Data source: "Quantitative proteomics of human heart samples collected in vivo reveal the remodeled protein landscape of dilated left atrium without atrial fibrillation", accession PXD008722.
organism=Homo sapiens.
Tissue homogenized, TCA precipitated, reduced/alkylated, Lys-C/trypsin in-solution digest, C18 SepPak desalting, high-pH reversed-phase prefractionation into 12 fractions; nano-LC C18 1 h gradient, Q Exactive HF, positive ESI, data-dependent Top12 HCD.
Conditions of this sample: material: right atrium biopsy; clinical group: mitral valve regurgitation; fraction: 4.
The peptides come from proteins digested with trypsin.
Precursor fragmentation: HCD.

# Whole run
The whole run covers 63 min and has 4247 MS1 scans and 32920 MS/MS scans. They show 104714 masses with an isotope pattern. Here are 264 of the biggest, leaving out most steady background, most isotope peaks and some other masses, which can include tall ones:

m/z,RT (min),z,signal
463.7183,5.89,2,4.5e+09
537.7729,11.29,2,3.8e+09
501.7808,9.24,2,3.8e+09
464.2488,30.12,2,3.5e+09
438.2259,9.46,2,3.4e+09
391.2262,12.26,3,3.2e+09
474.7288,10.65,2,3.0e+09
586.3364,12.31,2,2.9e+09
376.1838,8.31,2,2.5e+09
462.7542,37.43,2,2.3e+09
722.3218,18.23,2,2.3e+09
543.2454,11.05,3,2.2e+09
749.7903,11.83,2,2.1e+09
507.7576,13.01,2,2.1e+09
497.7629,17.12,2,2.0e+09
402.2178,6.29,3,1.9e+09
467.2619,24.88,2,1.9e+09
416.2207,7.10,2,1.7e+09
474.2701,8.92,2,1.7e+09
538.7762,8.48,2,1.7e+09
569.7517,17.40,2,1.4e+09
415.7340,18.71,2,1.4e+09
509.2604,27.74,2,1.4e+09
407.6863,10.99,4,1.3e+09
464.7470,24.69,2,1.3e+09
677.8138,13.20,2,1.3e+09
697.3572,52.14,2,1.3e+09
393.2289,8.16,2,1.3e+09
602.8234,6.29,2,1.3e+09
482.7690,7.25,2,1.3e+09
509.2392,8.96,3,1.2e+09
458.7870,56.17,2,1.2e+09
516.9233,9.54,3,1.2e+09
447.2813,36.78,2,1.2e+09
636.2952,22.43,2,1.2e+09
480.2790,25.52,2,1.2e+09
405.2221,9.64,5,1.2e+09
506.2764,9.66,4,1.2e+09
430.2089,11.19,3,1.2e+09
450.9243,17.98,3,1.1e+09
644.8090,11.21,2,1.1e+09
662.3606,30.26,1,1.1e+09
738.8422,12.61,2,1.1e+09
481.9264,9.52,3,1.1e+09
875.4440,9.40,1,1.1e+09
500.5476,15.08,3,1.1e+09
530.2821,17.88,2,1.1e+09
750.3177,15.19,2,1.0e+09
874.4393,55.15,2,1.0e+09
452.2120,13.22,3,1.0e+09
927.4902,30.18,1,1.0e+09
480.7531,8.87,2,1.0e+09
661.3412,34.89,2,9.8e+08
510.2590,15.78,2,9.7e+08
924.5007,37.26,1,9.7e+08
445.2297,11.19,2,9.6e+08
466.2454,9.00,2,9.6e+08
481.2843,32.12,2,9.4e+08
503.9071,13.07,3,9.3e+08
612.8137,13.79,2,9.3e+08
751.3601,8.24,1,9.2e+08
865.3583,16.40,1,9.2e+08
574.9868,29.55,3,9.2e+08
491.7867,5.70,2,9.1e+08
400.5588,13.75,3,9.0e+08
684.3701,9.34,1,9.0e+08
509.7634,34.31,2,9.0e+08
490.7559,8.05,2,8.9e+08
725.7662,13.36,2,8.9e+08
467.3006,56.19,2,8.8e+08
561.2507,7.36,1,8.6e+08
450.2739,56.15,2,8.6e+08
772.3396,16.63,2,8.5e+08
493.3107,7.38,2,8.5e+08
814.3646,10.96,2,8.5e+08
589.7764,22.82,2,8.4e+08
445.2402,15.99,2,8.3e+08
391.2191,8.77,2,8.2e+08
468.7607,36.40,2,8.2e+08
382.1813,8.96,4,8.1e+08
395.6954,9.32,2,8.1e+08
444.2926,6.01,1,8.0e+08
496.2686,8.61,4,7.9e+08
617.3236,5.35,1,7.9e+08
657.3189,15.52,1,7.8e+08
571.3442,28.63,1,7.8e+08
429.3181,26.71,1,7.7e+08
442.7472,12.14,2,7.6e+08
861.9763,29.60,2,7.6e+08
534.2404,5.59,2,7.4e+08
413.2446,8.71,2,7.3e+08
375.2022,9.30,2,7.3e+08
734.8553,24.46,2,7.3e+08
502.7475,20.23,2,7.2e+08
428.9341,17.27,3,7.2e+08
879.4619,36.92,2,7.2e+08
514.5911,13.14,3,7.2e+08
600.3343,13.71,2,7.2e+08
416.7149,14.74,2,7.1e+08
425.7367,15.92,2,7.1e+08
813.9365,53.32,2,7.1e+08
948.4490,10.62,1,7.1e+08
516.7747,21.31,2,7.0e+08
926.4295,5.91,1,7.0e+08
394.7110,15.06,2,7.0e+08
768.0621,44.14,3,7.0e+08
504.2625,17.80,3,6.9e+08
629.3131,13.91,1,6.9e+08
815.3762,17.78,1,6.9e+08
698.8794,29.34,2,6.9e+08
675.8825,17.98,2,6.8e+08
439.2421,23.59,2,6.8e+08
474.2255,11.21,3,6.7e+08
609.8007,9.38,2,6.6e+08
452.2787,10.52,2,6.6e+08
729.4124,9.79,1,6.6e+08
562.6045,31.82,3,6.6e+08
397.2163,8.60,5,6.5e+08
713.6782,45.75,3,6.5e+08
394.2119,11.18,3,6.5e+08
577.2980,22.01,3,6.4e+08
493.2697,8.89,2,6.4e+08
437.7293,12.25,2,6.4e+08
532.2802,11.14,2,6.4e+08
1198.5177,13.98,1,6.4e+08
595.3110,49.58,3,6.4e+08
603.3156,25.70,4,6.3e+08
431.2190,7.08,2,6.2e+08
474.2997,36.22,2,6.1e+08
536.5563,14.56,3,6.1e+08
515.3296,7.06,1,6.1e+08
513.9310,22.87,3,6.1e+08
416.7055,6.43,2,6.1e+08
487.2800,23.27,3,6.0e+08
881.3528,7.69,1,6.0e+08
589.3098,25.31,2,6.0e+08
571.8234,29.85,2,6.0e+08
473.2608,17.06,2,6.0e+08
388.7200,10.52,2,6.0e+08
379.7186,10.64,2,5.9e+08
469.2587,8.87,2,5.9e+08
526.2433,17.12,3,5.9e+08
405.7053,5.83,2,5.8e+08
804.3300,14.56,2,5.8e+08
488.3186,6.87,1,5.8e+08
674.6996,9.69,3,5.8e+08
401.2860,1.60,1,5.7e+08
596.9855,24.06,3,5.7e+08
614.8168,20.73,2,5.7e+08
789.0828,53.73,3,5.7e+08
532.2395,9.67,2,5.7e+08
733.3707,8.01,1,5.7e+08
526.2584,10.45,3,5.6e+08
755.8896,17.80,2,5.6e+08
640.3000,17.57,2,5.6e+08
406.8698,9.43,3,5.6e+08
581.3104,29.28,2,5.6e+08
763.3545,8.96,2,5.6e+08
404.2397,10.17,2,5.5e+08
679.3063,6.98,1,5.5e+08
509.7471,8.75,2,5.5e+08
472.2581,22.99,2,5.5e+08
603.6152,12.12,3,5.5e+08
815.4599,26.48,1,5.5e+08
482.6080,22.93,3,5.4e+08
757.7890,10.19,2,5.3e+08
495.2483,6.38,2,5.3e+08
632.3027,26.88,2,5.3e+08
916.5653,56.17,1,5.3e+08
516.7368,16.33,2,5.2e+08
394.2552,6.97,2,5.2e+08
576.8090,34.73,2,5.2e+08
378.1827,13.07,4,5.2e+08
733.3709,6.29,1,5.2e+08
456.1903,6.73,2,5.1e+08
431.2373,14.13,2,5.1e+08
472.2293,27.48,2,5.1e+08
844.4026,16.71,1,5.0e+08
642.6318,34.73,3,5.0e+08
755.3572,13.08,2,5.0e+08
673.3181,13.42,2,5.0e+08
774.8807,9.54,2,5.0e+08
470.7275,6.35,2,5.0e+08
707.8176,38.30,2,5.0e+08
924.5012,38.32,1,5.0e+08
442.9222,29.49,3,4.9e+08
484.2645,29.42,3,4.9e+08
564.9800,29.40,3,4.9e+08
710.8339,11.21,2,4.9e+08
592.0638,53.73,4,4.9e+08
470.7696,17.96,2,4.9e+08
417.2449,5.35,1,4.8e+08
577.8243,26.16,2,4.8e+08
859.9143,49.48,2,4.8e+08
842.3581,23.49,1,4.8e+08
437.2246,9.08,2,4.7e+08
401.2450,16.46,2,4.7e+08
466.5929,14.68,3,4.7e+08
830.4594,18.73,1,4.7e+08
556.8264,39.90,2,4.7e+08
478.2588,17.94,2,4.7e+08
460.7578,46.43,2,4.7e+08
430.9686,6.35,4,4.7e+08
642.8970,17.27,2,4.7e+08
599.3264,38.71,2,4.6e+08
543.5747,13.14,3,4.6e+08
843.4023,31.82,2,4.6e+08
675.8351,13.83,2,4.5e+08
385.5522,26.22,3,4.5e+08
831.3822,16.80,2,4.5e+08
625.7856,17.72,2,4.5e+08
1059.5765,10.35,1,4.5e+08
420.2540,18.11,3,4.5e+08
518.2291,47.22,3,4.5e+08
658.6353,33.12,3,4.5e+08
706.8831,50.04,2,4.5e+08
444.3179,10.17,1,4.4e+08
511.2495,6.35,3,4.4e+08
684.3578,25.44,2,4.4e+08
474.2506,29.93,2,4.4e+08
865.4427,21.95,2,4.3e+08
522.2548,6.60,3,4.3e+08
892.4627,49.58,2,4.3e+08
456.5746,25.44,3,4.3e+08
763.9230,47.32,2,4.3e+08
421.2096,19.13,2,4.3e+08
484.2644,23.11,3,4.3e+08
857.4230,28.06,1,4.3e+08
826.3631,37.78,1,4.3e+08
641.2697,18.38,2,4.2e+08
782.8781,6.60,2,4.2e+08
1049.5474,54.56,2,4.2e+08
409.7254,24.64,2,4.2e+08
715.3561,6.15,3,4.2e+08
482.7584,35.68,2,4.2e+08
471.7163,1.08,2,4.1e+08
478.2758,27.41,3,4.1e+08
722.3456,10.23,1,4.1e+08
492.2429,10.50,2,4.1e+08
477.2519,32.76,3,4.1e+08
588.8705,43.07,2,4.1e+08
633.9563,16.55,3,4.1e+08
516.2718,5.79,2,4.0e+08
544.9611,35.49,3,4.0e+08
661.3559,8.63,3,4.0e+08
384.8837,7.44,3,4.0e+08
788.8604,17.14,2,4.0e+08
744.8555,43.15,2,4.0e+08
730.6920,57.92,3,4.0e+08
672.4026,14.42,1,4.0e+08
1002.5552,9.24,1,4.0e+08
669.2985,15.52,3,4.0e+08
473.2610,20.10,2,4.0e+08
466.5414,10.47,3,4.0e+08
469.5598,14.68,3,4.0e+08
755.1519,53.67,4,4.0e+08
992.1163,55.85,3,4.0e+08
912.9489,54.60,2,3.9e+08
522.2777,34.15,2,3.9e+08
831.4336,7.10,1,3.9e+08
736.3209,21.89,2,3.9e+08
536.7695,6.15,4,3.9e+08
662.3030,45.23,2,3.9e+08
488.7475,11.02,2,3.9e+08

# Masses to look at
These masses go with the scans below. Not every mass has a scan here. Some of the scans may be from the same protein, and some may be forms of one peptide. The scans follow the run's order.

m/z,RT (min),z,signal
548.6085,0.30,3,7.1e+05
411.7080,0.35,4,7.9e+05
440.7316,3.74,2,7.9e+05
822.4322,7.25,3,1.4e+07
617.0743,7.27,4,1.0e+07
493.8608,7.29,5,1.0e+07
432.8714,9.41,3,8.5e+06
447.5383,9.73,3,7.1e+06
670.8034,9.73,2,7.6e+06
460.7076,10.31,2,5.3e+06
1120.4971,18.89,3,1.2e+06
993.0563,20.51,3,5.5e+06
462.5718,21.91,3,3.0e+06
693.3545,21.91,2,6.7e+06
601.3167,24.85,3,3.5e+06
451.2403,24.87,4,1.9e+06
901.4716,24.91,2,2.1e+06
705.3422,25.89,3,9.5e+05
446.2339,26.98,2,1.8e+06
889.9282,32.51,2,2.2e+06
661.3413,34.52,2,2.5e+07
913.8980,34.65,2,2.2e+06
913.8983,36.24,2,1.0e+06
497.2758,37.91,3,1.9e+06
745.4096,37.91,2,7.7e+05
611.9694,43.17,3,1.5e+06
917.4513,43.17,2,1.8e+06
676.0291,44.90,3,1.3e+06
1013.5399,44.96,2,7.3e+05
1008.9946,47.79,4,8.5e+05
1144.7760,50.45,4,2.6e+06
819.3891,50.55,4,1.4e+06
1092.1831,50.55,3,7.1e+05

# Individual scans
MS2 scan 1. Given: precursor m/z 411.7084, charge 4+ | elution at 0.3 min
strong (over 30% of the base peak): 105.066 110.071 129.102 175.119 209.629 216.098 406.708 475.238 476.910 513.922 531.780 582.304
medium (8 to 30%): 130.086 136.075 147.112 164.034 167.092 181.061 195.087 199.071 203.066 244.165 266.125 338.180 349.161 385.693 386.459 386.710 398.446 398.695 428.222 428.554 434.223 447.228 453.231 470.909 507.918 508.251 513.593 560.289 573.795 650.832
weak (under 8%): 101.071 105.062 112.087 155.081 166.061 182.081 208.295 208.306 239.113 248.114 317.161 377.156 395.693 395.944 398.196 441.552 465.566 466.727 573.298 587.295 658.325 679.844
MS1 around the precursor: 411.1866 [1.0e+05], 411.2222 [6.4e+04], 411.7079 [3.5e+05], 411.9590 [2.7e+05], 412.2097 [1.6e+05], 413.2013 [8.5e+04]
Rank 1: SQAGHTLHHQESRR
P(correct): 99%
Source protein: Plakophilin-2 (PKP2, Q99959)
Fragment matches: imm. Q at 101.071 | imm. H at 110.071 | imm. R-NH3 at 112.087 | GH-CO internal at 167.092 | y1 at 175.119 | GH internal at 195.087 | b2-NH3 at 199.071 | y3++ at 209.629 | b2 at 216.098 | HT internal at 239.113 | HQ internal at 266.125 | y7+++ at 317.161 | y5++ at 338.180 | y6-NH3++ at 398.196 | y6++ at 406.708 | y10+++ at 434.223 | y11+++ at 453.231 | y7-NH3++ at 466.727 | y7++ at 475.238 | y12+++ at 476.910 | y8++ at 531.780 | y9-H2O++ at 573.298 | y9-NH3++ at 573.795 | y9++ at 582.304 | y10++ at 650.832 | y5-NH3 at 658.325

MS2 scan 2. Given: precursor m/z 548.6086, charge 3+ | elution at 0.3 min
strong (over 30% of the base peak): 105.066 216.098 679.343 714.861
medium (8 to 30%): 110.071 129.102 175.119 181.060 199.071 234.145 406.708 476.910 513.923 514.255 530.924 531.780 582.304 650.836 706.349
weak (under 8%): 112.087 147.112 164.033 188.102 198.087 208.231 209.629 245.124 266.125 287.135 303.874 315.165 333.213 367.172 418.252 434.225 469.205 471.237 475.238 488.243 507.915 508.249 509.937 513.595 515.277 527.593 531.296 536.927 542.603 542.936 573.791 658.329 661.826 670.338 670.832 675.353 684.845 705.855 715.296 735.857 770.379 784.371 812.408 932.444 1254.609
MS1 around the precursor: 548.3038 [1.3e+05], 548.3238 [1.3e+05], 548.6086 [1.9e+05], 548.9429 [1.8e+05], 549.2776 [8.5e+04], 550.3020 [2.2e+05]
Same neutral mass as scan 1, in a different charge state and at about the same time. The peaks in common include that scan's y1, y3++, y6++, y7++, y8++, y9++, y10++ and y12+++.
Rank 1: SQAGHTLHHQESRR
P(correct): 99%
Source protein: Plakophilin-2 (PKP2, Q99959)
Fragment matches: imm. H at 110.071 | imm. R-NH3 at 112.087 | y1 at 175.119 | a2 at 188.102 | b2-H2O at 198.087 | b2-NH3 at 199.071 | y3++ at 209.629 | b2 at 216.098 | HQ internal at 266.125 | b3 at 287.135 | AGHT internal at 367.172 | y6++ at 406.708 | y3 at 418.252 | y7++ at 475.238 | y12+++ at 476.910 | y8++ at 531.780 | parent-H2O+++ at 542.603 | parent-NH3+++ at 542.936 | y9-NH3++ at 573.791 | y9++ at 582.304 | y10++ at 650.836 | y5-NH3 at 658.329 | y11-H2O++ at 670.338 | y11-NH3++ at 670.832 | y5 at 675.353 | y11++ at 679.343 | y12-H2O++ at 705.855 | y12-NH3++ at 706.349 | y12++ at 714.861 | y13-NH3++ at 770.379 | y6 at 812.408 | y7-NH3 at 932.444

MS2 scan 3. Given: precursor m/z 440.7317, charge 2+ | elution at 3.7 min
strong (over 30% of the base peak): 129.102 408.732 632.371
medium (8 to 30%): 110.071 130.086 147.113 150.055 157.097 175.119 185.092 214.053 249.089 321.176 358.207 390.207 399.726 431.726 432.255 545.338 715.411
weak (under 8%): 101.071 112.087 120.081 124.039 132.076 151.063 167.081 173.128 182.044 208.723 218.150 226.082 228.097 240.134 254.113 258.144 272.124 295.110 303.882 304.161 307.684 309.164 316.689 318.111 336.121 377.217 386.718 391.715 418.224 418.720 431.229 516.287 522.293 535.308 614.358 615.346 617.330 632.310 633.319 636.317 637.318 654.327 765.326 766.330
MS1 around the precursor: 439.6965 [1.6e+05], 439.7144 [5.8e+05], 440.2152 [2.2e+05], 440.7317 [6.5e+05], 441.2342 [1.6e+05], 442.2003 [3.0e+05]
Rank 1: TM[Oxidation]SIKER
P(correct): 99%
Source protein: Supervillin (SVIL, O95425)
Fragment matches: imm. R-NH3 at 112.087 | y1 at 175.119 | b2-CH4SO at 185.092 | b2 at 249.089 | b3-CH4SO at 272.124 | y2 at 304.161 | y5-H2O++ at 307.684 | y5++ at 316.689 | b3-H2O at 318.111 | b3 at 336.121 | y6-CH4SO++ at 358.207 | y6++ at 390.207 | parent-CH4SO++ at 408.732 | parent-H2O++ at 431.726 | y3 at 432.255 | y4 at 545.338 | y5-H2O at 614.358 | y5-NH3 at 615.346 | y5 at 632.371 | y6-CH4SO at 715.411

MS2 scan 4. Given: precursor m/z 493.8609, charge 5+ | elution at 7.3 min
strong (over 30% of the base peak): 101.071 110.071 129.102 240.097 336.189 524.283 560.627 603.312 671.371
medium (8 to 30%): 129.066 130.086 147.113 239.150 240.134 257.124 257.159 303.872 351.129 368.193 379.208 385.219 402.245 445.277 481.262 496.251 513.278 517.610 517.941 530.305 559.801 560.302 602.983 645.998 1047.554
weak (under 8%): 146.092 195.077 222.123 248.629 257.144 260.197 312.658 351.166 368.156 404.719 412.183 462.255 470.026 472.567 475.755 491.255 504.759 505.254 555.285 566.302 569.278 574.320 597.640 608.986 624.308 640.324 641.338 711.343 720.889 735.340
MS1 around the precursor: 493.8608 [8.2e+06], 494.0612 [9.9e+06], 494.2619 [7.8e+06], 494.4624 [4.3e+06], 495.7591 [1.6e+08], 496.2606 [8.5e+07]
Rank 1: KQQQQQQQGHKAPAAHPEGQLK
P(correct): 99%
Source protein: Nucleobindin-1 (NUCB1, Q02818)
Fragment matches: imm. Q at 101.071 | imm. H at 110.071 | y1-H2O at 129.102 | y1-NH3 at 130.086 | y1 at 147.113 | b2-H2O at 239.150 | b2-NH3 at 240.134 | b4-NH3++ at 248.629 | QQ internal at 257.124 | b4++ at 257.144 | b2 at 257.159 | y2 at 260.197 | b5-NH3++ at 312.658 | y6++ at 336.189 | b3-NH3 at 368.193 | b3 at 385.219 | y7++ at 404.719 | PEGQ internal at 412.183 | y4 at 445.277 | y9++ at 475.755 | b4-NH3 at 496.251 | b4 at 513.278 | y10++ at 524.283 | y11++ at 559.801 | y11++ isotope at 560.302 | y16+++ at 566.302 | y5 at 574.320 | y17+++ at 608.986 | b5-NH3 at 624.308 | b5 at 641.338 | y6 at 671.371 | y14++ at 720.889 | y10 at 1047.554

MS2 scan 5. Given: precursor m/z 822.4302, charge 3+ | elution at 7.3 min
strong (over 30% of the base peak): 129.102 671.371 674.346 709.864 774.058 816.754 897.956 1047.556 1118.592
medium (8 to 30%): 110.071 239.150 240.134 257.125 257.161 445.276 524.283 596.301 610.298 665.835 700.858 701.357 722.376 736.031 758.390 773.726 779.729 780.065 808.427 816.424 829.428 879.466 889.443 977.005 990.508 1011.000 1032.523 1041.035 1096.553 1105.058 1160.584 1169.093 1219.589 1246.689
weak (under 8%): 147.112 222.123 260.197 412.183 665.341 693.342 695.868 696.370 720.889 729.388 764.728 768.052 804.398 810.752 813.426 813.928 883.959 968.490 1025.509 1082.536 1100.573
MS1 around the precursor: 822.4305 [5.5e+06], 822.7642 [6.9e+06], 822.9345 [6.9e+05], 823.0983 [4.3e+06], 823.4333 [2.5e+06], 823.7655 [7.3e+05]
Same neutral mass as scan 4, in a different charge state and at about the same time. Shared peaks include scan 4's b2, y1, y2, y4, y6, y10, y10++ and y14++.
Rank 1: KQQQQQQQGHKAPAAHPEGQLK
P(correct): 99%
Source protein: Nucleobindin-1 (NUCB1, Q02818)
Fragment matches: imm. H at 110.071 | y1-H2O at 129.102 | y1 at 147.112 | b2-H2O at 239.150 | b2-NH3 at 240.134 | QQ internal at 257.125 | b2 at 257.161 | y2 at 260.197 | PEGQ internal at 412.183 | y4 at 445.276 | y10++ at 524.283 | b10++ at 610.298 | b11-H2O++ at 665.341 | b11-NH3++ at 665.835 | y6 at 671.371 | b11++ at 674.346 | b12-H2O++ at 700.858 | b12-NH3++ at 701.357 | b12++ at 709.864 | y14++ at 720.889 | b13++ at 758.390 | y21+++ at 779.729 | y21+++ isotope at 780.065 | y7 at 808.427 | parent-H2O+++ at 816.424 | parent-NH3+++ at 816.754 | b15++ at 829.428 | y8 at 879.466 | b16-NH3++ at 889.443 | b16++ at 897.956 | y18-NH3++ at 968.490 | y18++ at 977.005 | b18++ at 1011.000 | b8 at 1025.509 | y19-NH3++ at 1032.523 | y19++ at 1041.035 | y10 at 1047.556 | b9 at 1082.536 | y20-NH3++ at 1096.553 | y11-H2O at 1100.573 | y20++ at 1105.058 | y11 at 1118.592 | y21-NH3++ at 1160.584 | y21++ at 1169.093 | b10 at 1219.589 | y12 at 1246.689

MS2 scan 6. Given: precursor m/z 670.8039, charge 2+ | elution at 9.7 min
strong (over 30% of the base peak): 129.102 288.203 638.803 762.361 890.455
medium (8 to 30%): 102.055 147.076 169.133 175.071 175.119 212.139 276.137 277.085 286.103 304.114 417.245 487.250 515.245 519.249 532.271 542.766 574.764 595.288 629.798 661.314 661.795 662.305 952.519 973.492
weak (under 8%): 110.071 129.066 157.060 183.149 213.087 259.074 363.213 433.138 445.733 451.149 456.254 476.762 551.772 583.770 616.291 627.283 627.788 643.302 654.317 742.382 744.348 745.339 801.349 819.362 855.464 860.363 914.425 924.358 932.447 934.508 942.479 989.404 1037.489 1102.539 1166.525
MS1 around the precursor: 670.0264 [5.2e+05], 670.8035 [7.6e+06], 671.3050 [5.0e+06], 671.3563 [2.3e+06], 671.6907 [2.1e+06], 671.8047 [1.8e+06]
Rank 1: SSEM[Oxidation]KTEDELR
P(correct): 99%
Source protein: Methylglutaconyl-CoA hydratase, mitochondrial (AUH, Q13825)
Fragment matches: imm. E at 102.055 | a2 at 147.076 | b2-H2O at 157.060 | b2 at 175.071 | y1 at 175.119 | EM[Oxidation]-H2O internal at 259.074 | M[Oxidation]K internal at 276.137 | EM[Oxidation] internal at 277.085 | b3-H2O at 286.103 | y2 at 288.203 | b3 at 304.114 | y3 at 417.245 | b4-H2O at 433.138 | y7++ at 445.733 | b4 at 451.149 | y8-CH4SO++ at 487.250 | y4-NH3 at 515.245 | y8++ at 519.249 | y4 at 532.271 | y9-CH4SO++ at 551.772 | y9-H2O++ at 574.764 | y9++ at 583.770 | y10-CH4SO++ at 595.288 | b6-CH4SO at 616.291 | y10++ at 627.283 | y10++ isotope at 627.788 | parent-CH4SO++ at 638.803 | y5-H2O at 643.302 | y5 at 661.314 | parent-H2O++ at 661.795 | y6-H2O at 744.348 | y6-NH3 at 745.339 | y6 at 762.361 | b8-CH4SO at 860.363 | y7 at 890.455 | b8 at 924.358 | y8-CH4SO at 973.492 | b9-CH4SO at 989.404 | y8 at 1037.489 | y9-CH4SO at 1102.539 | y9 at 1166.525

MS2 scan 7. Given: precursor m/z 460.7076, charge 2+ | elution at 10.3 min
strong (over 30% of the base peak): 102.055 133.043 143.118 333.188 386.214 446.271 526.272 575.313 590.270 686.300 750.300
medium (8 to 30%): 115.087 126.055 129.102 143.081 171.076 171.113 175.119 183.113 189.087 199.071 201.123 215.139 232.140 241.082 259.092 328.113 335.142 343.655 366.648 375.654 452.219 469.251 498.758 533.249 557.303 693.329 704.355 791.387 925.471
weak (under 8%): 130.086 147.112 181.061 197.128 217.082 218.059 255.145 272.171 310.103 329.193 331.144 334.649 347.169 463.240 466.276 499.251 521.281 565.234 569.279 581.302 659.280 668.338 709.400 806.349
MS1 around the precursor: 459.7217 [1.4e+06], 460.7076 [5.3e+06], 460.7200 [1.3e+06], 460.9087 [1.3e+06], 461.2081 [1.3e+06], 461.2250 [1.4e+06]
Rank 1: GLC[Carbamidomethyl]GM[Oxidation]GGPR
P(correct): 99%
Source protein: Putative hydrolase DDAH2 (DDAH2, O95865)
Fragment matches: imm. C(cam) at 133.043 | a2 at 143.118 | b2 at 171.113 | y1 at 175.119 | y2-NH3 at 255.145 | y2 at 272.171 | y3 at 329.193 | b3 at 331.144 | y7-CH4SO++ at 343.655 | y7++ at 375.654 | y4 at 386.214 | y5-CH4SO at 469.251 | y6-CH4SO at 526.272 | y5 at 533.249 | y6 at 590.270 | y7-CH4SO at 686.300 | y7 at 750.300

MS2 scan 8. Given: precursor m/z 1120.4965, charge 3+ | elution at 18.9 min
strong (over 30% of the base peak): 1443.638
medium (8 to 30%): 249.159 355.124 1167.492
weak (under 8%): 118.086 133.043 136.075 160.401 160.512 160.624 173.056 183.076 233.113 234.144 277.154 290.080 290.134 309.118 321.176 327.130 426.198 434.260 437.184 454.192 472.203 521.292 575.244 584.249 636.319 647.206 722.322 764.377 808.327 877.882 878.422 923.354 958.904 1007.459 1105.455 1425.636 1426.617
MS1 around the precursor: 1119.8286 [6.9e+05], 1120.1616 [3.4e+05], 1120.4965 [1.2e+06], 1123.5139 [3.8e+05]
Rank 1: not identified

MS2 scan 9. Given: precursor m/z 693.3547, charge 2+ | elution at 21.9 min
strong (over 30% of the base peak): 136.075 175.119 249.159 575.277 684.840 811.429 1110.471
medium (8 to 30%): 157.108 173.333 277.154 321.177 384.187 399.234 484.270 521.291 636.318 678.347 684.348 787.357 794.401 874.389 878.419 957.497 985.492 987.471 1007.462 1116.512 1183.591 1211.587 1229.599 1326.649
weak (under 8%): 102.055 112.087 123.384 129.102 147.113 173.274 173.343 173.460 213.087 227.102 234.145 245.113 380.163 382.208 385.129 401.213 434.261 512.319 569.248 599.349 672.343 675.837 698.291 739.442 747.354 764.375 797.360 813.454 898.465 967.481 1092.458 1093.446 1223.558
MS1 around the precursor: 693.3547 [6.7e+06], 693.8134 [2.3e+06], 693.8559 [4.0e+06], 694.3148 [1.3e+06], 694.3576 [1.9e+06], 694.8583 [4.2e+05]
Rank 1: RLEISPDSSPER
P(correct): 99%
Source protein: Plakophilin-2 (PKP2, Q99959)
Fragment matches: imm. E at 102.055 | imm. R-NH3 at 112.087 | y1-H2O at 157.108 | y1 at 175.119 | PD internal at 213.087 | PE internal at 227.102 | b3-NH3 at 382.208 | y3-NH3 at 384.187 | b3 at 399.234 | y3 at 401.213 | b4 at 512.319 | y5 at 575.277 | b5 at 599.349 | parent-H2O++ at 684.348 | parent-NH3++ at 684.840 | y7 at 787.357 | b7-NH3 at 794.401 | b7 at 811.429 | y8 at 874.389 | b8 at 898.465 | a9 at 957.497 | b9-H2O at 967.481 | b9 at 985.492 | y9 at 987.471 | y10 at 1116.512 | a11 at 1183.591 | b11 at 1211.587 | y11 at 1229.599

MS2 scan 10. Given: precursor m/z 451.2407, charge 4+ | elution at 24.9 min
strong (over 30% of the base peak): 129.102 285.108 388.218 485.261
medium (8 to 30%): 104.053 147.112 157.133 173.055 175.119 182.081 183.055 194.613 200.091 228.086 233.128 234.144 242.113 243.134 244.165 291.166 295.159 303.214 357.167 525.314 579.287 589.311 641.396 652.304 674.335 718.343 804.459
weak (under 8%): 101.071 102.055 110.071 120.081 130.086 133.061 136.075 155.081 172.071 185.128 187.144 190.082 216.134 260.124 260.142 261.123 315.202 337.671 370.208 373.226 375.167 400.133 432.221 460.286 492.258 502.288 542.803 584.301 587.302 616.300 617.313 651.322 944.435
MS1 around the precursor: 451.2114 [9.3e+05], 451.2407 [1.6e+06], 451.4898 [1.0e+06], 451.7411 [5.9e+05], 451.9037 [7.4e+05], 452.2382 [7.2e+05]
Rank 1: MKLTEDPEKQTLPGSK
P(correct): 99%
Source protein: Nicotinate phosphoribosyltransferase (NAPRT, Q6XQN6)
Fragment matches: imm. Q at 101.071 | imm. E at 102.055 | imm. M at 104.053 | y1-H2O at 129.102 | y1-NH3 at 130.086 | y1 at 147.112 | y4++ at 194.613 | y2-H2O at 216.134 | y2 at 234.144 | PGS internal at 242.113 | b2 at 260.142 | y3 at 291.166 | y4-H2O at 370.208 | b3 at 373.226 | y4 at 388.218 | y10++ at 542.803 | PEKQT internal at 584.301 | b11++ at 651.322 | b6 at 718.343 | b8 at 944.435

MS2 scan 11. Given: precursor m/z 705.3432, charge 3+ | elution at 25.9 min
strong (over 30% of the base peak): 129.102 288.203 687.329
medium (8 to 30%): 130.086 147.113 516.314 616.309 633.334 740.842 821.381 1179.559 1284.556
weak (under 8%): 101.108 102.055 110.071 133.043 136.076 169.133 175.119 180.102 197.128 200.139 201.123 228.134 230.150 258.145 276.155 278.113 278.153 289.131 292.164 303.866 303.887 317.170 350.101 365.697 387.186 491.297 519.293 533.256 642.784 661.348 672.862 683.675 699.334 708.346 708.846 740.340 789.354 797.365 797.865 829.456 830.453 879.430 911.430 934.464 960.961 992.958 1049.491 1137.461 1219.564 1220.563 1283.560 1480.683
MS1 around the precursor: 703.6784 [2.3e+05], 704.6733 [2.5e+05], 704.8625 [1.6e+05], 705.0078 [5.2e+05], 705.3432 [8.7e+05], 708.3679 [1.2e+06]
Rank 1: KYNINPVSM[Oxidation]DIC[Carbamidomethyl]KQEEK with an M+2 precursor
P(correct): 99%
Source protein: Alpha-aminoadipic semialdehyde synthase, mitochondrial (AASS, Q9UDR5)
Fragment matches: a1 at 101.108 | imm. E at 102.055 | y1-H2O at 129.102 | y1-NH3 at 130.086 | imm. C(cam) at 133.043 | imm. Y at 136.076 | y1 at 147.113 | y2-H2O at 258.145 | y2 at 276.155 | b2 at 292.164 | b5++ at 317.170 | SM[Oxidation]D internal at 350.101 | b6++ at 365.697 | y3-H2O at 387.186 | a4 at 491.297 | b4 at 519.293 | y4 at 533.256 | b5-NH3 at 616.309 | b5 at 633.334 | y5 at 661.348 | y12-CH4SO++ at 708.346 | y12-CH4SO++ isotope at 708.846 | y12++ at 740.340 | y12++ isotope at 740.842 | y13++ at 797.365 | y13++ isotope at 797.865 | y6 at 821.381 | b7 at 829.456 | b7 isotope at 830.453 | y7 at 934.464 | y8 at 1049.491 | y10-CH4SO at 1219.564 | y10-CH4SO isotope at 1220.563 | y10 at 1283.560 | y10 isotope at 1284.556

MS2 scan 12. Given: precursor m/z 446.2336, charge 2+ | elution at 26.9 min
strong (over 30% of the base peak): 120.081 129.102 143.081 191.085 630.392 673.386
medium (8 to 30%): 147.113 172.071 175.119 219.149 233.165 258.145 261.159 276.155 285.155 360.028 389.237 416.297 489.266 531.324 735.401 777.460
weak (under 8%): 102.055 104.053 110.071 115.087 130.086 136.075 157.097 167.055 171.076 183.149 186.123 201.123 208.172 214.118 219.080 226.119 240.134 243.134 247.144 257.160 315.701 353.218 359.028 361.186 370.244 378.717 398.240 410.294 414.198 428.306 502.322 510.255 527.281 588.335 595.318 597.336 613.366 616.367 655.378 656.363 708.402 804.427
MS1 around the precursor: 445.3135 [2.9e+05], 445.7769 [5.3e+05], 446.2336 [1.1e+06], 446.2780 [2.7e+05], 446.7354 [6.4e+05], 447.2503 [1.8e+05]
Rank 1: SMGNLLEK
P(correct): 99%
Source protein: Plakophilin-2 (PKP2, Q99959)
Fragment matches: imm. E at 102.055 | imm. M at 104.053 | y1-H2O at 129.102 | y1-NH3 at 130.086 | y1 at 147.113 | a2 at 191.085 | b2 at 219.080 | y2-H2O at 258.145 | y2 at 276.155 | GNL internal at 285.155 | y3 at 389.237 | GNLL internal at 398.240 | y4 at 502.322 | y5 at 616.367 | y6-H2O at 655.378 | y6-NH3 at 656.363 | y6 at 673.386 | y7 at 804.427
Probable co-eluting peptide: LFVDKIR (2+, m/z 445.78): y1 at 175.119 | b2 at 261.159 | y3 at 416.297 | y4 at 531.324 | y5 at 630.392 | y6 at 777.460

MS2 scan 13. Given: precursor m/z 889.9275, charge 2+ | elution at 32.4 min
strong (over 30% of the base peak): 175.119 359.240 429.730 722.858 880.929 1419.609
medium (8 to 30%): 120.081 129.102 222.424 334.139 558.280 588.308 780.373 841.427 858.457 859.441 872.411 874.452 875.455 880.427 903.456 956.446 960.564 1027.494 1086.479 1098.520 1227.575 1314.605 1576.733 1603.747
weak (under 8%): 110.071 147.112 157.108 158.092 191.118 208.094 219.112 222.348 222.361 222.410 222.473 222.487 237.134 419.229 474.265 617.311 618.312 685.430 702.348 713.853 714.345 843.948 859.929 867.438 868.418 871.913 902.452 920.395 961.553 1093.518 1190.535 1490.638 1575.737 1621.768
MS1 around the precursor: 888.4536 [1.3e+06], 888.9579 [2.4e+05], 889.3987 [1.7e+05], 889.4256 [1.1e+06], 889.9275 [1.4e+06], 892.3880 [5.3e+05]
Rank 1: unassigned

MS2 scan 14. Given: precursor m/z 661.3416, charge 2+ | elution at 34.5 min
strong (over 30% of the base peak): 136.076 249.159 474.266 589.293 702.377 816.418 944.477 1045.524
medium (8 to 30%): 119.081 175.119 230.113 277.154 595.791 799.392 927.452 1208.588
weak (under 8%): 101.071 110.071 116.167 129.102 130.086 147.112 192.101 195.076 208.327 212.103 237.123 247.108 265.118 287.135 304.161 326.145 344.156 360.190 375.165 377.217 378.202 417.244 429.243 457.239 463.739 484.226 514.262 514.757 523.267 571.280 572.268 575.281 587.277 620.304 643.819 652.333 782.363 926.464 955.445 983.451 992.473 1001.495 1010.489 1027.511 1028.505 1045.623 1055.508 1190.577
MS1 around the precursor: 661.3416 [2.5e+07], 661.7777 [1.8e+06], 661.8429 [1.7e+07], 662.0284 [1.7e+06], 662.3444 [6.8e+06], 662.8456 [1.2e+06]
Rank 1: LYTQNIDGLER
P(correct): 99%
Source protein: NAD-dependent protein deacetylase sirtuin-3, mitochondrial (SIRT3, Q9NTG7)
Fragment matches: imm. Q at 101.071 | imm. Y at 136.076 | y1 at 175.119 | TQ-H2O internal at 212.103 | TQ internal at 230.113 | YT-CO internal at 237.123 | YT-H2O internal at 247.108 | a2 at 249.159 | YT internal at 265.118 | b2 at 277.154 | y2-NH3 at 287.135 | y2 at 304.161 | TQN-H2O internal at 326.145 | TQN internal at 344.156 | b3-H2O at 360.190 | b3 at 378.202 | y3 at 417.244 | y4-NH3 at 457.239 | y8-H2O++ at 463.739 | y4 at 474.266 | y9-H2O++ at 514.262 | y9-NH3++ at 514.757 | y9++ at 523.267 | y5-H2O at 571.280 | y5-NH3 at 572.268 | y5 at 589.293 | y10-H2O++ at 595.791 | b5 at 620.304 | parent-H2O++ at 652.333 | y6 at 702.377 | y7-NH3 at 799.392 | y7 at 816.418 | y8-H2O at 926.464 | y8-NH3 at 927.452 | y8 at 944.477 | b9-NH3 at 1001.495 | y9-H2O at 1027.511 | y9-NH3 at 1028.505 | y9 at 1045.524 | y10-H2O at 1190.577 | y10 at 1208.588

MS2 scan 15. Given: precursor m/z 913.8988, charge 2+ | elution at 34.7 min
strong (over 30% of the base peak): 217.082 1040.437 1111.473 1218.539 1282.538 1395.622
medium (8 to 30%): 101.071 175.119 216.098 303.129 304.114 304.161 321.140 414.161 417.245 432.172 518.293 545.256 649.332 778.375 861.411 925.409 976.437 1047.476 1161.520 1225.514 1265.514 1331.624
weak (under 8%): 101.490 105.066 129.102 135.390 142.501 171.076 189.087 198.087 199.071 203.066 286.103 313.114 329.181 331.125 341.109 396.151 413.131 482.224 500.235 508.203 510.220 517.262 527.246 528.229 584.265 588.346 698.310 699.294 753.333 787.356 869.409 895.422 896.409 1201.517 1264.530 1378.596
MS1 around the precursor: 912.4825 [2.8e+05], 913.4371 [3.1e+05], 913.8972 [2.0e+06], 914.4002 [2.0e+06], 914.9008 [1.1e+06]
Rank 1: TDSQLGNADM[Oxidation]EMTLER
P(correct): 99%
Source protein: Plakophilin-2 (PKP2, Q99959)
Fragment matches: imm. Q at 101.071 | y1 at 175.119 | a2 at 189.087 | SQ-H2O internal at 198.087 | b2-H2O at 199.071 | DS internal at 203.066 | SQ internal at 216.098 | b2 at 217.082 | b3-H2O at 286.103 | b3 at 304.114 | y2 at 304.161 | DSQ-H2O internal at 313.114 | SQL internal at 329.181 | DSQ internal at 331.125 | b4-H2O at 414.161 | y3 at 417.245 | b4 at 432.172 | a5 at 517.262 | y4 at 518.293 | b5-H2O at 527.246 | b5-NH3 at 528.229 | b5 at 545.256 | b6-H2O at 584.265 | y5 at 649.332 | y12++ at 698.310 | b7-NH3 at 699.294 | y13-H2O++ at 753.333 | y6 at 778.375 | b8 at 787.356 | y7-CH4SO at 861.411 | y7 at 925.409 | y8-CH4SO at 976.437 | y8 at 1040.437 | y9-CH4SO at 1047.476 | y9 at 1111.473 | y10-CH4SO at 1161.520 | y11-CH4SO at 1218.539 | y10 at 1225.514 | y11-H2O at 1264.530 | y11-NH3 at 1265.514 | y11 at 1282.538 | y12-CH4SO at 1331.624 | y12-NH3 at 1378.596 | y12 at 1395.622

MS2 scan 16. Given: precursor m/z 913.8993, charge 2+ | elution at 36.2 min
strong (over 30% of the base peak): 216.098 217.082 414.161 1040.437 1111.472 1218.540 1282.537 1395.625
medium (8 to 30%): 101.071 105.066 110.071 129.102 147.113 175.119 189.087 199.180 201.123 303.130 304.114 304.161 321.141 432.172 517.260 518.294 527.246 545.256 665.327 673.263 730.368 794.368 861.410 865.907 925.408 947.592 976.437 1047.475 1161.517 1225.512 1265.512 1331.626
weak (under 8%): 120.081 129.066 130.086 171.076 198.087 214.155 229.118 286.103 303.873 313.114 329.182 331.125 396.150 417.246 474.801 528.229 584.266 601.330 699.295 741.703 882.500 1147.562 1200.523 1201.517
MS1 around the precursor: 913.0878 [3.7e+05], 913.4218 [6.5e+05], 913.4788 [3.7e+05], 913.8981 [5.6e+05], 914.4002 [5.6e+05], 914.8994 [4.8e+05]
The same precursor as scan 15, but 2 min later. A modification may sit on another residue here, which would move the fragments between the two sites. Shared peaks include that scan's y3, y4, y7, y8, y9, y10, y11 and y12.
Rank 1: TDSQLGNADMEM[Oxidation]TLER
P(correct): 99%
Source protein: Plakophilin-2 (PKP2, Q99959)
Fragment matches: imm. Q at 101.071 | y1 at 175.119 | a2 at 189.087 | SQ-H2O internal at 198.087 | SQ internal at 216.098 | b2 at 217.082 | b3-H2O at 286.103 | b3 at 304.114 | y2 at 304.161 | DSQ-H2O internal at 313.114 | SQL internal at 329.182 | DSQ internal at 331.125 | b4-H2O at 414.161 | y3 at 417.246 | b4 at 432.172 | a5 at 517.260 | y4 at 518.294 | b5-H2O at 527.246 | b5-NH3 at 528.229 | b5 at 545.256 | b6-H2O at 584.266 | y5-CH4SO at 601.330 | y5 at 665.327 | b7-NH3 at 699.295 | y6-CH4SO at 730.368 | y6 at 794.368 | y7-CH4SO at 861.410 | y7 at 925.408 | y8-CH4SO at 976.437 | y8 at 1040.437 | y9-CH4SO at 1047.475 | y9 at 1111.472 | y10-CH4SO at 1161.517 | y11-CH4SO at 1218.540 | y10 at 1225.512 | y11-NH3 at 1265.512 | y11 at 1282.537 | y12-CH4SO at 1331.626 | y12 at 1395.625

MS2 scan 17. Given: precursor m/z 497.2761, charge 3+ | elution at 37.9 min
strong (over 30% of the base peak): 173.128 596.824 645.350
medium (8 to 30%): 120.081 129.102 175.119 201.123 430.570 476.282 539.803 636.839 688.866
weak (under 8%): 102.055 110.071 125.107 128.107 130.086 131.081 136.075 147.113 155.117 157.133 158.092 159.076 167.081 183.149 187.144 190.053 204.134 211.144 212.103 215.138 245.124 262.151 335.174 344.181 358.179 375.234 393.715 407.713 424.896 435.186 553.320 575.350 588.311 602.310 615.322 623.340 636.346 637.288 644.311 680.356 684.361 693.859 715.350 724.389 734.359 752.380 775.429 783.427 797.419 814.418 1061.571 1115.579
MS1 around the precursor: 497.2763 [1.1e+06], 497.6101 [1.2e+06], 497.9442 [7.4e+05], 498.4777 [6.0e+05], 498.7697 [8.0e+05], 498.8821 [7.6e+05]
Rank 1: LSPNFREAVTLSR
P(correct): 99%
Source protein: Prostaglandin reductase 3 (PTGR3, Q8N4Q0)
Fragment matches: imm. E at 102.055 | imm. F at 120.081 | y1-NH3 at 158.092 | a2 at 173.128 | y1 at 175.119 | TL-CO internal at 187.144 | b2 at 201.123 | PN internal at 212.103 | TL internal at 215.138 | y2-NH3 at 245.124 | y2 at 262.151 | y3 at 375.234 | y11+++ at 430.570 | y4 at 476.282 | y9++ at 539.803 | y5 at 575.350 | y10-NH3++ at 588.311 | y10++ at 596.824 | y11-H2O++ at 636.346 | y11-NH3++ at 636.839 | PNFRE internal at 644.311 | y11++ at 645.350 | y12-NH3++ at 680.356 | y12++ at 688.866 | PNFREA internal at 715.350 | y7 at 775.429 | y9-NH3 at 1061.571 | b10 at 1115.579

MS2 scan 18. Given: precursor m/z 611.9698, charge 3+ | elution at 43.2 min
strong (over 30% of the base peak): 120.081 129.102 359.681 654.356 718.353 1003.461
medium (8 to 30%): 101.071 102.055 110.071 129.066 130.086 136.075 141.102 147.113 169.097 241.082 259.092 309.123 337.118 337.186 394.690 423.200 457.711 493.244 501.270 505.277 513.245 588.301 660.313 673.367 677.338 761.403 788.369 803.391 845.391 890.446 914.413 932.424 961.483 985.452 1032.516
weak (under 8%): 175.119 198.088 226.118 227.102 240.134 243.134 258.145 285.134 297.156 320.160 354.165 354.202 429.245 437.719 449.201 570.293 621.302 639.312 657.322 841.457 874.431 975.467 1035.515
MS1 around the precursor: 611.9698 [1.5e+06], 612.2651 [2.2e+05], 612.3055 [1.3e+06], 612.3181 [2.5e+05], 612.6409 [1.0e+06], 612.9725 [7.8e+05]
Rank 1: HFLDFQGSAIPQAM[Oxidation]QK
P(correct): 99%
Source protein: Prostaglandin reductase 3 (PTGR3, Q8N4Q0)
Fragment matches: imm. Q at 101.071 | imm. H at 110.071 | imm. F at 120.081 | y1-H2O at 129.102 | y1-NH3 at 130.086 | y1 at 147.113 | PQ internal at 226.118 | y2-NH3 at 258.145 | b2 at 285.134 | PQA internal at 297.156 | y6++ at 359.681 | b6++ at 394.690 | b7++ at 423.200 | y4-CH4SO at 429.245 | b8-H2O++ at 457.711 | y4 at 493.244 | b4 at 513.245 | y5 at 621.302 | y6-CH4SO at 654.356 | b5 at 660.313 | y6 at 718.353 | b6 at 788.369 | b7 at 845.391 | b8-H2O at 914.413 | b8 at 932.424 | a9 at 975.467 | b9-H2O at 985.452 | b9 at 1003.461

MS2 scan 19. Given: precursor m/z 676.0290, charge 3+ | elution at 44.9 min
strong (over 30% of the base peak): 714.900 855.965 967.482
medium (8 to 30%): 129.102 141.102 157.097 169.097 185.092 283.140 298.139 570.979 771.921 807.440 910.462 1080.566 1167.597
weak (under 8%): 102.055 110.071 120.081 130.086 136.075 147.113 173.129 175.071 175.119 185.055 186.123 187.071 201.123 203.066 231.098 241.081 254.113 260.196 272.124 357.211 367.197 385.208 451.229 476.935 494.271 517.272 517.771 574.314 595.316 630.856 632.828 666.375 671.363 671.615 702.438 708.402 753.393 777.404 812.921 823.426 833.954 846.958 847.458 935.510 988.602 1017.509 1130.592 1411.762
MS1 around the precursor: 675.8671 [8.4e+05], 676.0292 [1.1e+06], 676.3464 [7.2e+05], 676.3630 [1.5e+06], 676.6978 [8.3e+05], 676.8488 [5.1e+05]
Rank 1: DSIPANPALLTYPRPGTSR
P(correct): 99%
Source protein: Plakophilin-2 (PKP2, Q99959)
Fragment matches: imm. Y at 136.075 | PA-CO internal at 141.102 | PA internal at 169.097 | SI-CO internal at 173.129 | a2 at 175.071 | y1 at 175.119 | b2-H2O at 185.055 | SI internal at 201.123 | b2 at 203.066 | PAN internal at 283.140 | b3-H2O at 298.139 | PANPA internal at 451.229 | y5 at 517.272 | y9++ at 517.771 | y16+++ at 570.979 | y10++ at 574.314 | y11++ at 630.856 | y12++ at 666.375 | y13++ at 714.900 | y7-NH3 at 753.393 | y14++ at 771.921 | y15++ at 807.440 | y16-H2O++ at 846.958 | y16-NH3++ at 847.458 | y16++ at 855.965 | y9-NH3 at 1017.509 | y10-NH3 at 1130.592 | y13-NH3 at 1411.762

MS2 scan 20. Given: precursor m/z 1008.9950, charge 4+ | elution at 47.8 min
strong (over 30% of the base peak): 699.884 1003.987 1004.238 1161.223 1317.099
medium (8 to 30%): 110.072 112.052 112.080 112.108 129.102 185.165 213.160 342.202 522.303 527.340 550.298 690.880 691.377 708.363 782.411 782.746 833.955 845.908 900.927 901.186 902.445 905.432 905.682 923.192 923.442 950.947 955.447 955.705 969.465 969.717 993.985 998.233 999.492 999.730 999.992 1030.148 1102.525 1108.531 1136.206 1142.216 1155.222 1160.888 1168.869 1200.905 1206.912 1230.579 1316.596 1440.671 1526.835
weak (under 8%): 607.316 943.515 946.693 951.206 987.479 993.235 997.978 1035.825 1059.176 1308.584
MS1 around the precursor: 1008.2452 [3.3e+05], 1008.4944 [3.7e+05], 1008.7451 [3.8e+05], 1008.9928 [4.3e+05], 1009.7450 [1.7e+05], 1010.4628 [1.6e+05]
Rank 1: LVEAHGTFASATC[Carbamidomethyl]TVC[Carbamidomethyl]QRPFPGEDIRADVMADRVPR with an M+3 precursor
P(correct): 90%
Source protein: NAD-dependent protein deacetylase sirtuin-3, mitochondrial (SIRT3, Q9NTG7)
Fragment matches: imm. H at 110.072 | a2 at 185.165 | b2 at 213.160 | b3 at 342.202 | a5 at 522.303 | y4 at 527.340 | b5 at 550.298 | b6 at 607.316 | y12-H2O++ at 690.880 | y12-NH3++ at 691.377 | y12++ at 699.884 | b7 at 708.363 | y8 at 943.515 | parent-NH3++++ at 1003.987 | parent-NH3++++ isotope at 1004.238 | y28+++ at 1059.176 | b20-H2O++ at 1108.531 | y31+++ at 1160.888 | y31+++ isotope at 1161.223 | b24++ at 1316.596 | b24++ isotope at 1317.099

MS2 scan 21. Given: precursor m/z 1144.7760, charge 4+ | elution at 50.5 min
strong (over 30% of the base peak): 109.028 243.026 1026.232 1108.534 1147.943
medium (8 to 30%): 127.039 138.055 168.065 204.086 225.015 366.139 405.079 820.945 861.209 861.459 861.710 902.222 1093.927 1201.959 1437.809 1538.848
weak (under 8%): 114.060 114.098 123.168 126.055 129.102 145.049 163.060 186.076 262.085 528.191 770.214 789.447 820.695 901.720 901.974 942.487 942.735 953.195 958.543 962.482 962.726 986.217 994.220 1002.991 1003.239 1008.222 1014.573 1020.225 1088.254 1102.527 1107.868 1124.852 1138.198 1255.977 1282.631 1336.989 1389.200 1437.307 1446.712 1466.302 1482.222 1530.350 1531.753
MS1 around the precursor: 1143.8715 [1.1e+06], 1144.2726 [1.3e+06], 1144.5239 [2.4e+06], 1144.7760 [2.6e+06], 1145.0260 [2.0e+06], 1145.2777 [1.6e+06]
Rank 1: unassigned

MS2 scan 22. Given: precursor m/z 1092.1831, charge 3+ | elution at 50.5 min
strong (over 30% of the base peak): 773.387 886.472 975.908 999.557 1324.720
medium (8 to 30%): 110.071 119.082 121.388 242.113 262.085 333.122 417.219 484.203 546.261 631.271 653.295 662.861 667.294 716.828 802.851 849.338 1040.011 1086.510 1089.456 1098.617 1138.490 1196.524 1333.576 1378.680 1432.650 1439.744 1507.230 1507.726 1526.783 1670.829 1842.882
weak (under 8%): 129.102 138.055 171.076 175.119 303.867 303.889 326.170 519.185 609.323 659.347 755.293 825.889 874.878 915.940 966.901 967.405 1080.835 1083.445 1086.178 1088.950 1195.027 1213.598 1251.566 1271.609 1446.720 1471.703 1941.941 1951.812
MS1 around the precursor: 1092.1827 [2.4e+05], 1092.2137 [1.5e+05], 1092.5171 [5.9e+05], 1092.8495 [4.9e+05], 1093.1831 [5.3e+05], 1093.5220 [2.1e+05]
Rank 1: TC[Carbamidomethyl]AGESKDYALHVGDGSSDPEVLLNIENQR
P(correct): 99%
Source protein: Supervillin (SVIL, O95425)
Fragment matches: imm. H at 110.071 | y1 at 175.119 | b2 at 262.085 | PEV internal at 326.170 | b3 at 333.122 | y3 at 417.219 | b5 at 519.185 | y4 at 546.261 | y5 at 659.347 | y11++ at 662.861 | b12++ at 667.294 | b13++ at 716.828 | y6 at 773.387 | b15++ at 802.851 | b8 at 849.338 | b17++ at 874.878 | y7 at 886.472 | b19-H2O++ at 966.901 | b19-H2O++ isotope at 967.405 | b19++ at 975.908 | y8 at 999.557 | y19++ at 1040.011 | b10 at 1083.445 | parent-H2O+++ at 1086.178 | parent-NH3+++ at 1086.510 | b21++ at 1088.950 | b21++ isotope at 1089.456 | y9 at 1098.617 | b22++ at 1138.490 | b23++ at 1195.027 | b11 at 1196.524 | y22++ at 1213.598 | b24++ at 1251.566 | y11 at 1324.720 | b12 at 1333.576 | y25++ at 1378.680 | b13 at 1432.650 | y12 at 1439.744 | y27++ at 1471.703 | y28++ at 1507.230 | y28++ isotope at 1507.726 | y13 at 1526.783 | y15 at 1670.829 | y17 at 1842.882 | y18 at 1941.941

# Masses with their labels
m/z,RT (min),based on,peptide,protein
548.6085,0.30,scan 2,SQAGHTLHHQESRR,PKP2
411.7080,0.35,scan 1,SQAGHTLHHQESRR,PKP2
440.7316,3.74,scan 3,TM[Oxidation]SIKER,SVIL
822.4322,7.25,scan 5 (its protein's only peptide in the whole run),KQQQQQQQGHKAPAAHPEGQLK,NUCB1 (rests on one peptide)
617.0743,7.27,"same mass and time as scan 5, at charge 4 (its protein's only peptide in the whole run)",KQQQQQQQGHKAPAAHPEGQLK,NUCB1 (rests on one peptide)
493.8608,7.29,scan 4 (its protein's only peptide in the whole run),KQQQQQQQGHKAPAAHPEGQLK,NUCB1 (rests on one peptide)
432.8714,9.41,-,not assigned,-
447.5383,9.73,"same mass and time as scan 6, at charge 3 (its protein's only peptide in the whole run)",SSEM[Oxidation]KTEDELR,AUH (rests on one peptide)
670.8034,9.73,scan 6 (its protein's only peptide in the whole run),SSEM[Oxidation]KTEDELR,AUH (rests on one peptide)
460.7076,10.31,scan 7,GLC[Carbamidomethyl]GM[Oxidation]GGPR,DDAH2
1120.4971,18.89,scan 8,not assigned,-
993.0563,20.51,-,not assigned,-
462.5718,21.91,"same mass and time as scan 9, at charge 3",RLEISPDSSPER,PKP2
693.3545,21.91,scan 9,RLEISPDSSPER,PKP2
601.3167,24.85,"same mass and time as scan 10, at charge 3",MKLTEDPEKQTLPGSK,NAPRT
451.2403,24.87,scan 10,MKLTEDPEKQTLPGSK,NAPRT
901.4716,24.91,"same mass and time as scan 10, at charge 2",MKLTEDPEKQTLPGSK,NAPRT
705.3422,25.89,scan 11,KYNINPVSM[Oxidation]DIC[Carbamidomethyl]KQEEK with an M+2 precursor,AASS
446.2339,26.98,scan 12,SMGNLLEK,PKP2
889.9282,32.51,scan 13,not assigned,-
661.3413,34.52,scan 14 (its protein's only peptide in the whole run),LYTQNIDGLER,SIRT3 (rests on one peptide)
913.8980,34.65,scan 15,TDSQLGNADM[Oxidation]EMTLER,PKP2
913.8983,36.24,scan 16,TDSQLGNADMEM[Oxidation]TLER,PKP2
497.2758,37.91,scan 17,LSPNFREAVTLSR,PTGR3
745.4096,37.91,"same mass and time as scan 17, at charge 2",LSPNFREAVTLSR,PTGR3
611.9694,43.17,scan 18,HFLDFQGSAIPQAM[Oxidation]QK,PTGR3
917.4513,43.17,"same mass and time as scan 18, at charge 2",HFLDFQGSAIPQAM[Oxidation]QK,PTGR3
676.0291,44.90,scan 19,DSIPANPALLTYPRPGTSR,PKP2
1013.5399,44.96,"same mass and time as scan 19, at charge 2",DSIPANPALLTYPRPGTSR,PKP2
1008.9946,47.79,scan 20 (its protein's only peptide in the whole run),LVEAHGTFASATC[Carbamidomethyl]TVC[Carbamidomethyl]QRPFPGEDIRADVMADRVPR with an M+3 precursor,SIRT3 (rests on one peptide)
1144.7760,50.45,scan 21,not assigned,-
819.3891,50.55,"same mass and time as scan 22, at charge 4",TC[Carbamidomethyl]AGESKDYALHVGDGSSDPEVLLNIENQR,SVIL
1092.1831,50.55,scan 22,TC[Carbamidomethyl]AGESKDYALHVGDGSSDPEVLLNIENQR,SVIL

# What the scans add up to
- Scans 1, 2, 9, 12, 15, 16 and 19: 5 peptides of Plakophilin-2 (PKP2, Q99959). These scans cover residues 147-158, 172-185, 232-258 and 340-355 of its 881 residues.
- Scans 3 and 22: 2 peptides of Supervillin (SVIL, O95425). These scans cover residues 177-206 and 1124-1130 of its 2214 residues.
- Scans 14 and 20: 2 peptides of NAD-dependent protein deacetylase sirtuin-3, mitochondrial (SIRT3, Q9NTG7). These scans cover residues 225-235 and 244-279 of its 399 residues.
- Scans 17 and 18: 2 peptides of Prostaglandin reductase 3 (PTGR3, Q8N4Q0). These scans cover residues 20-35 and 41-53 of its 377 residues.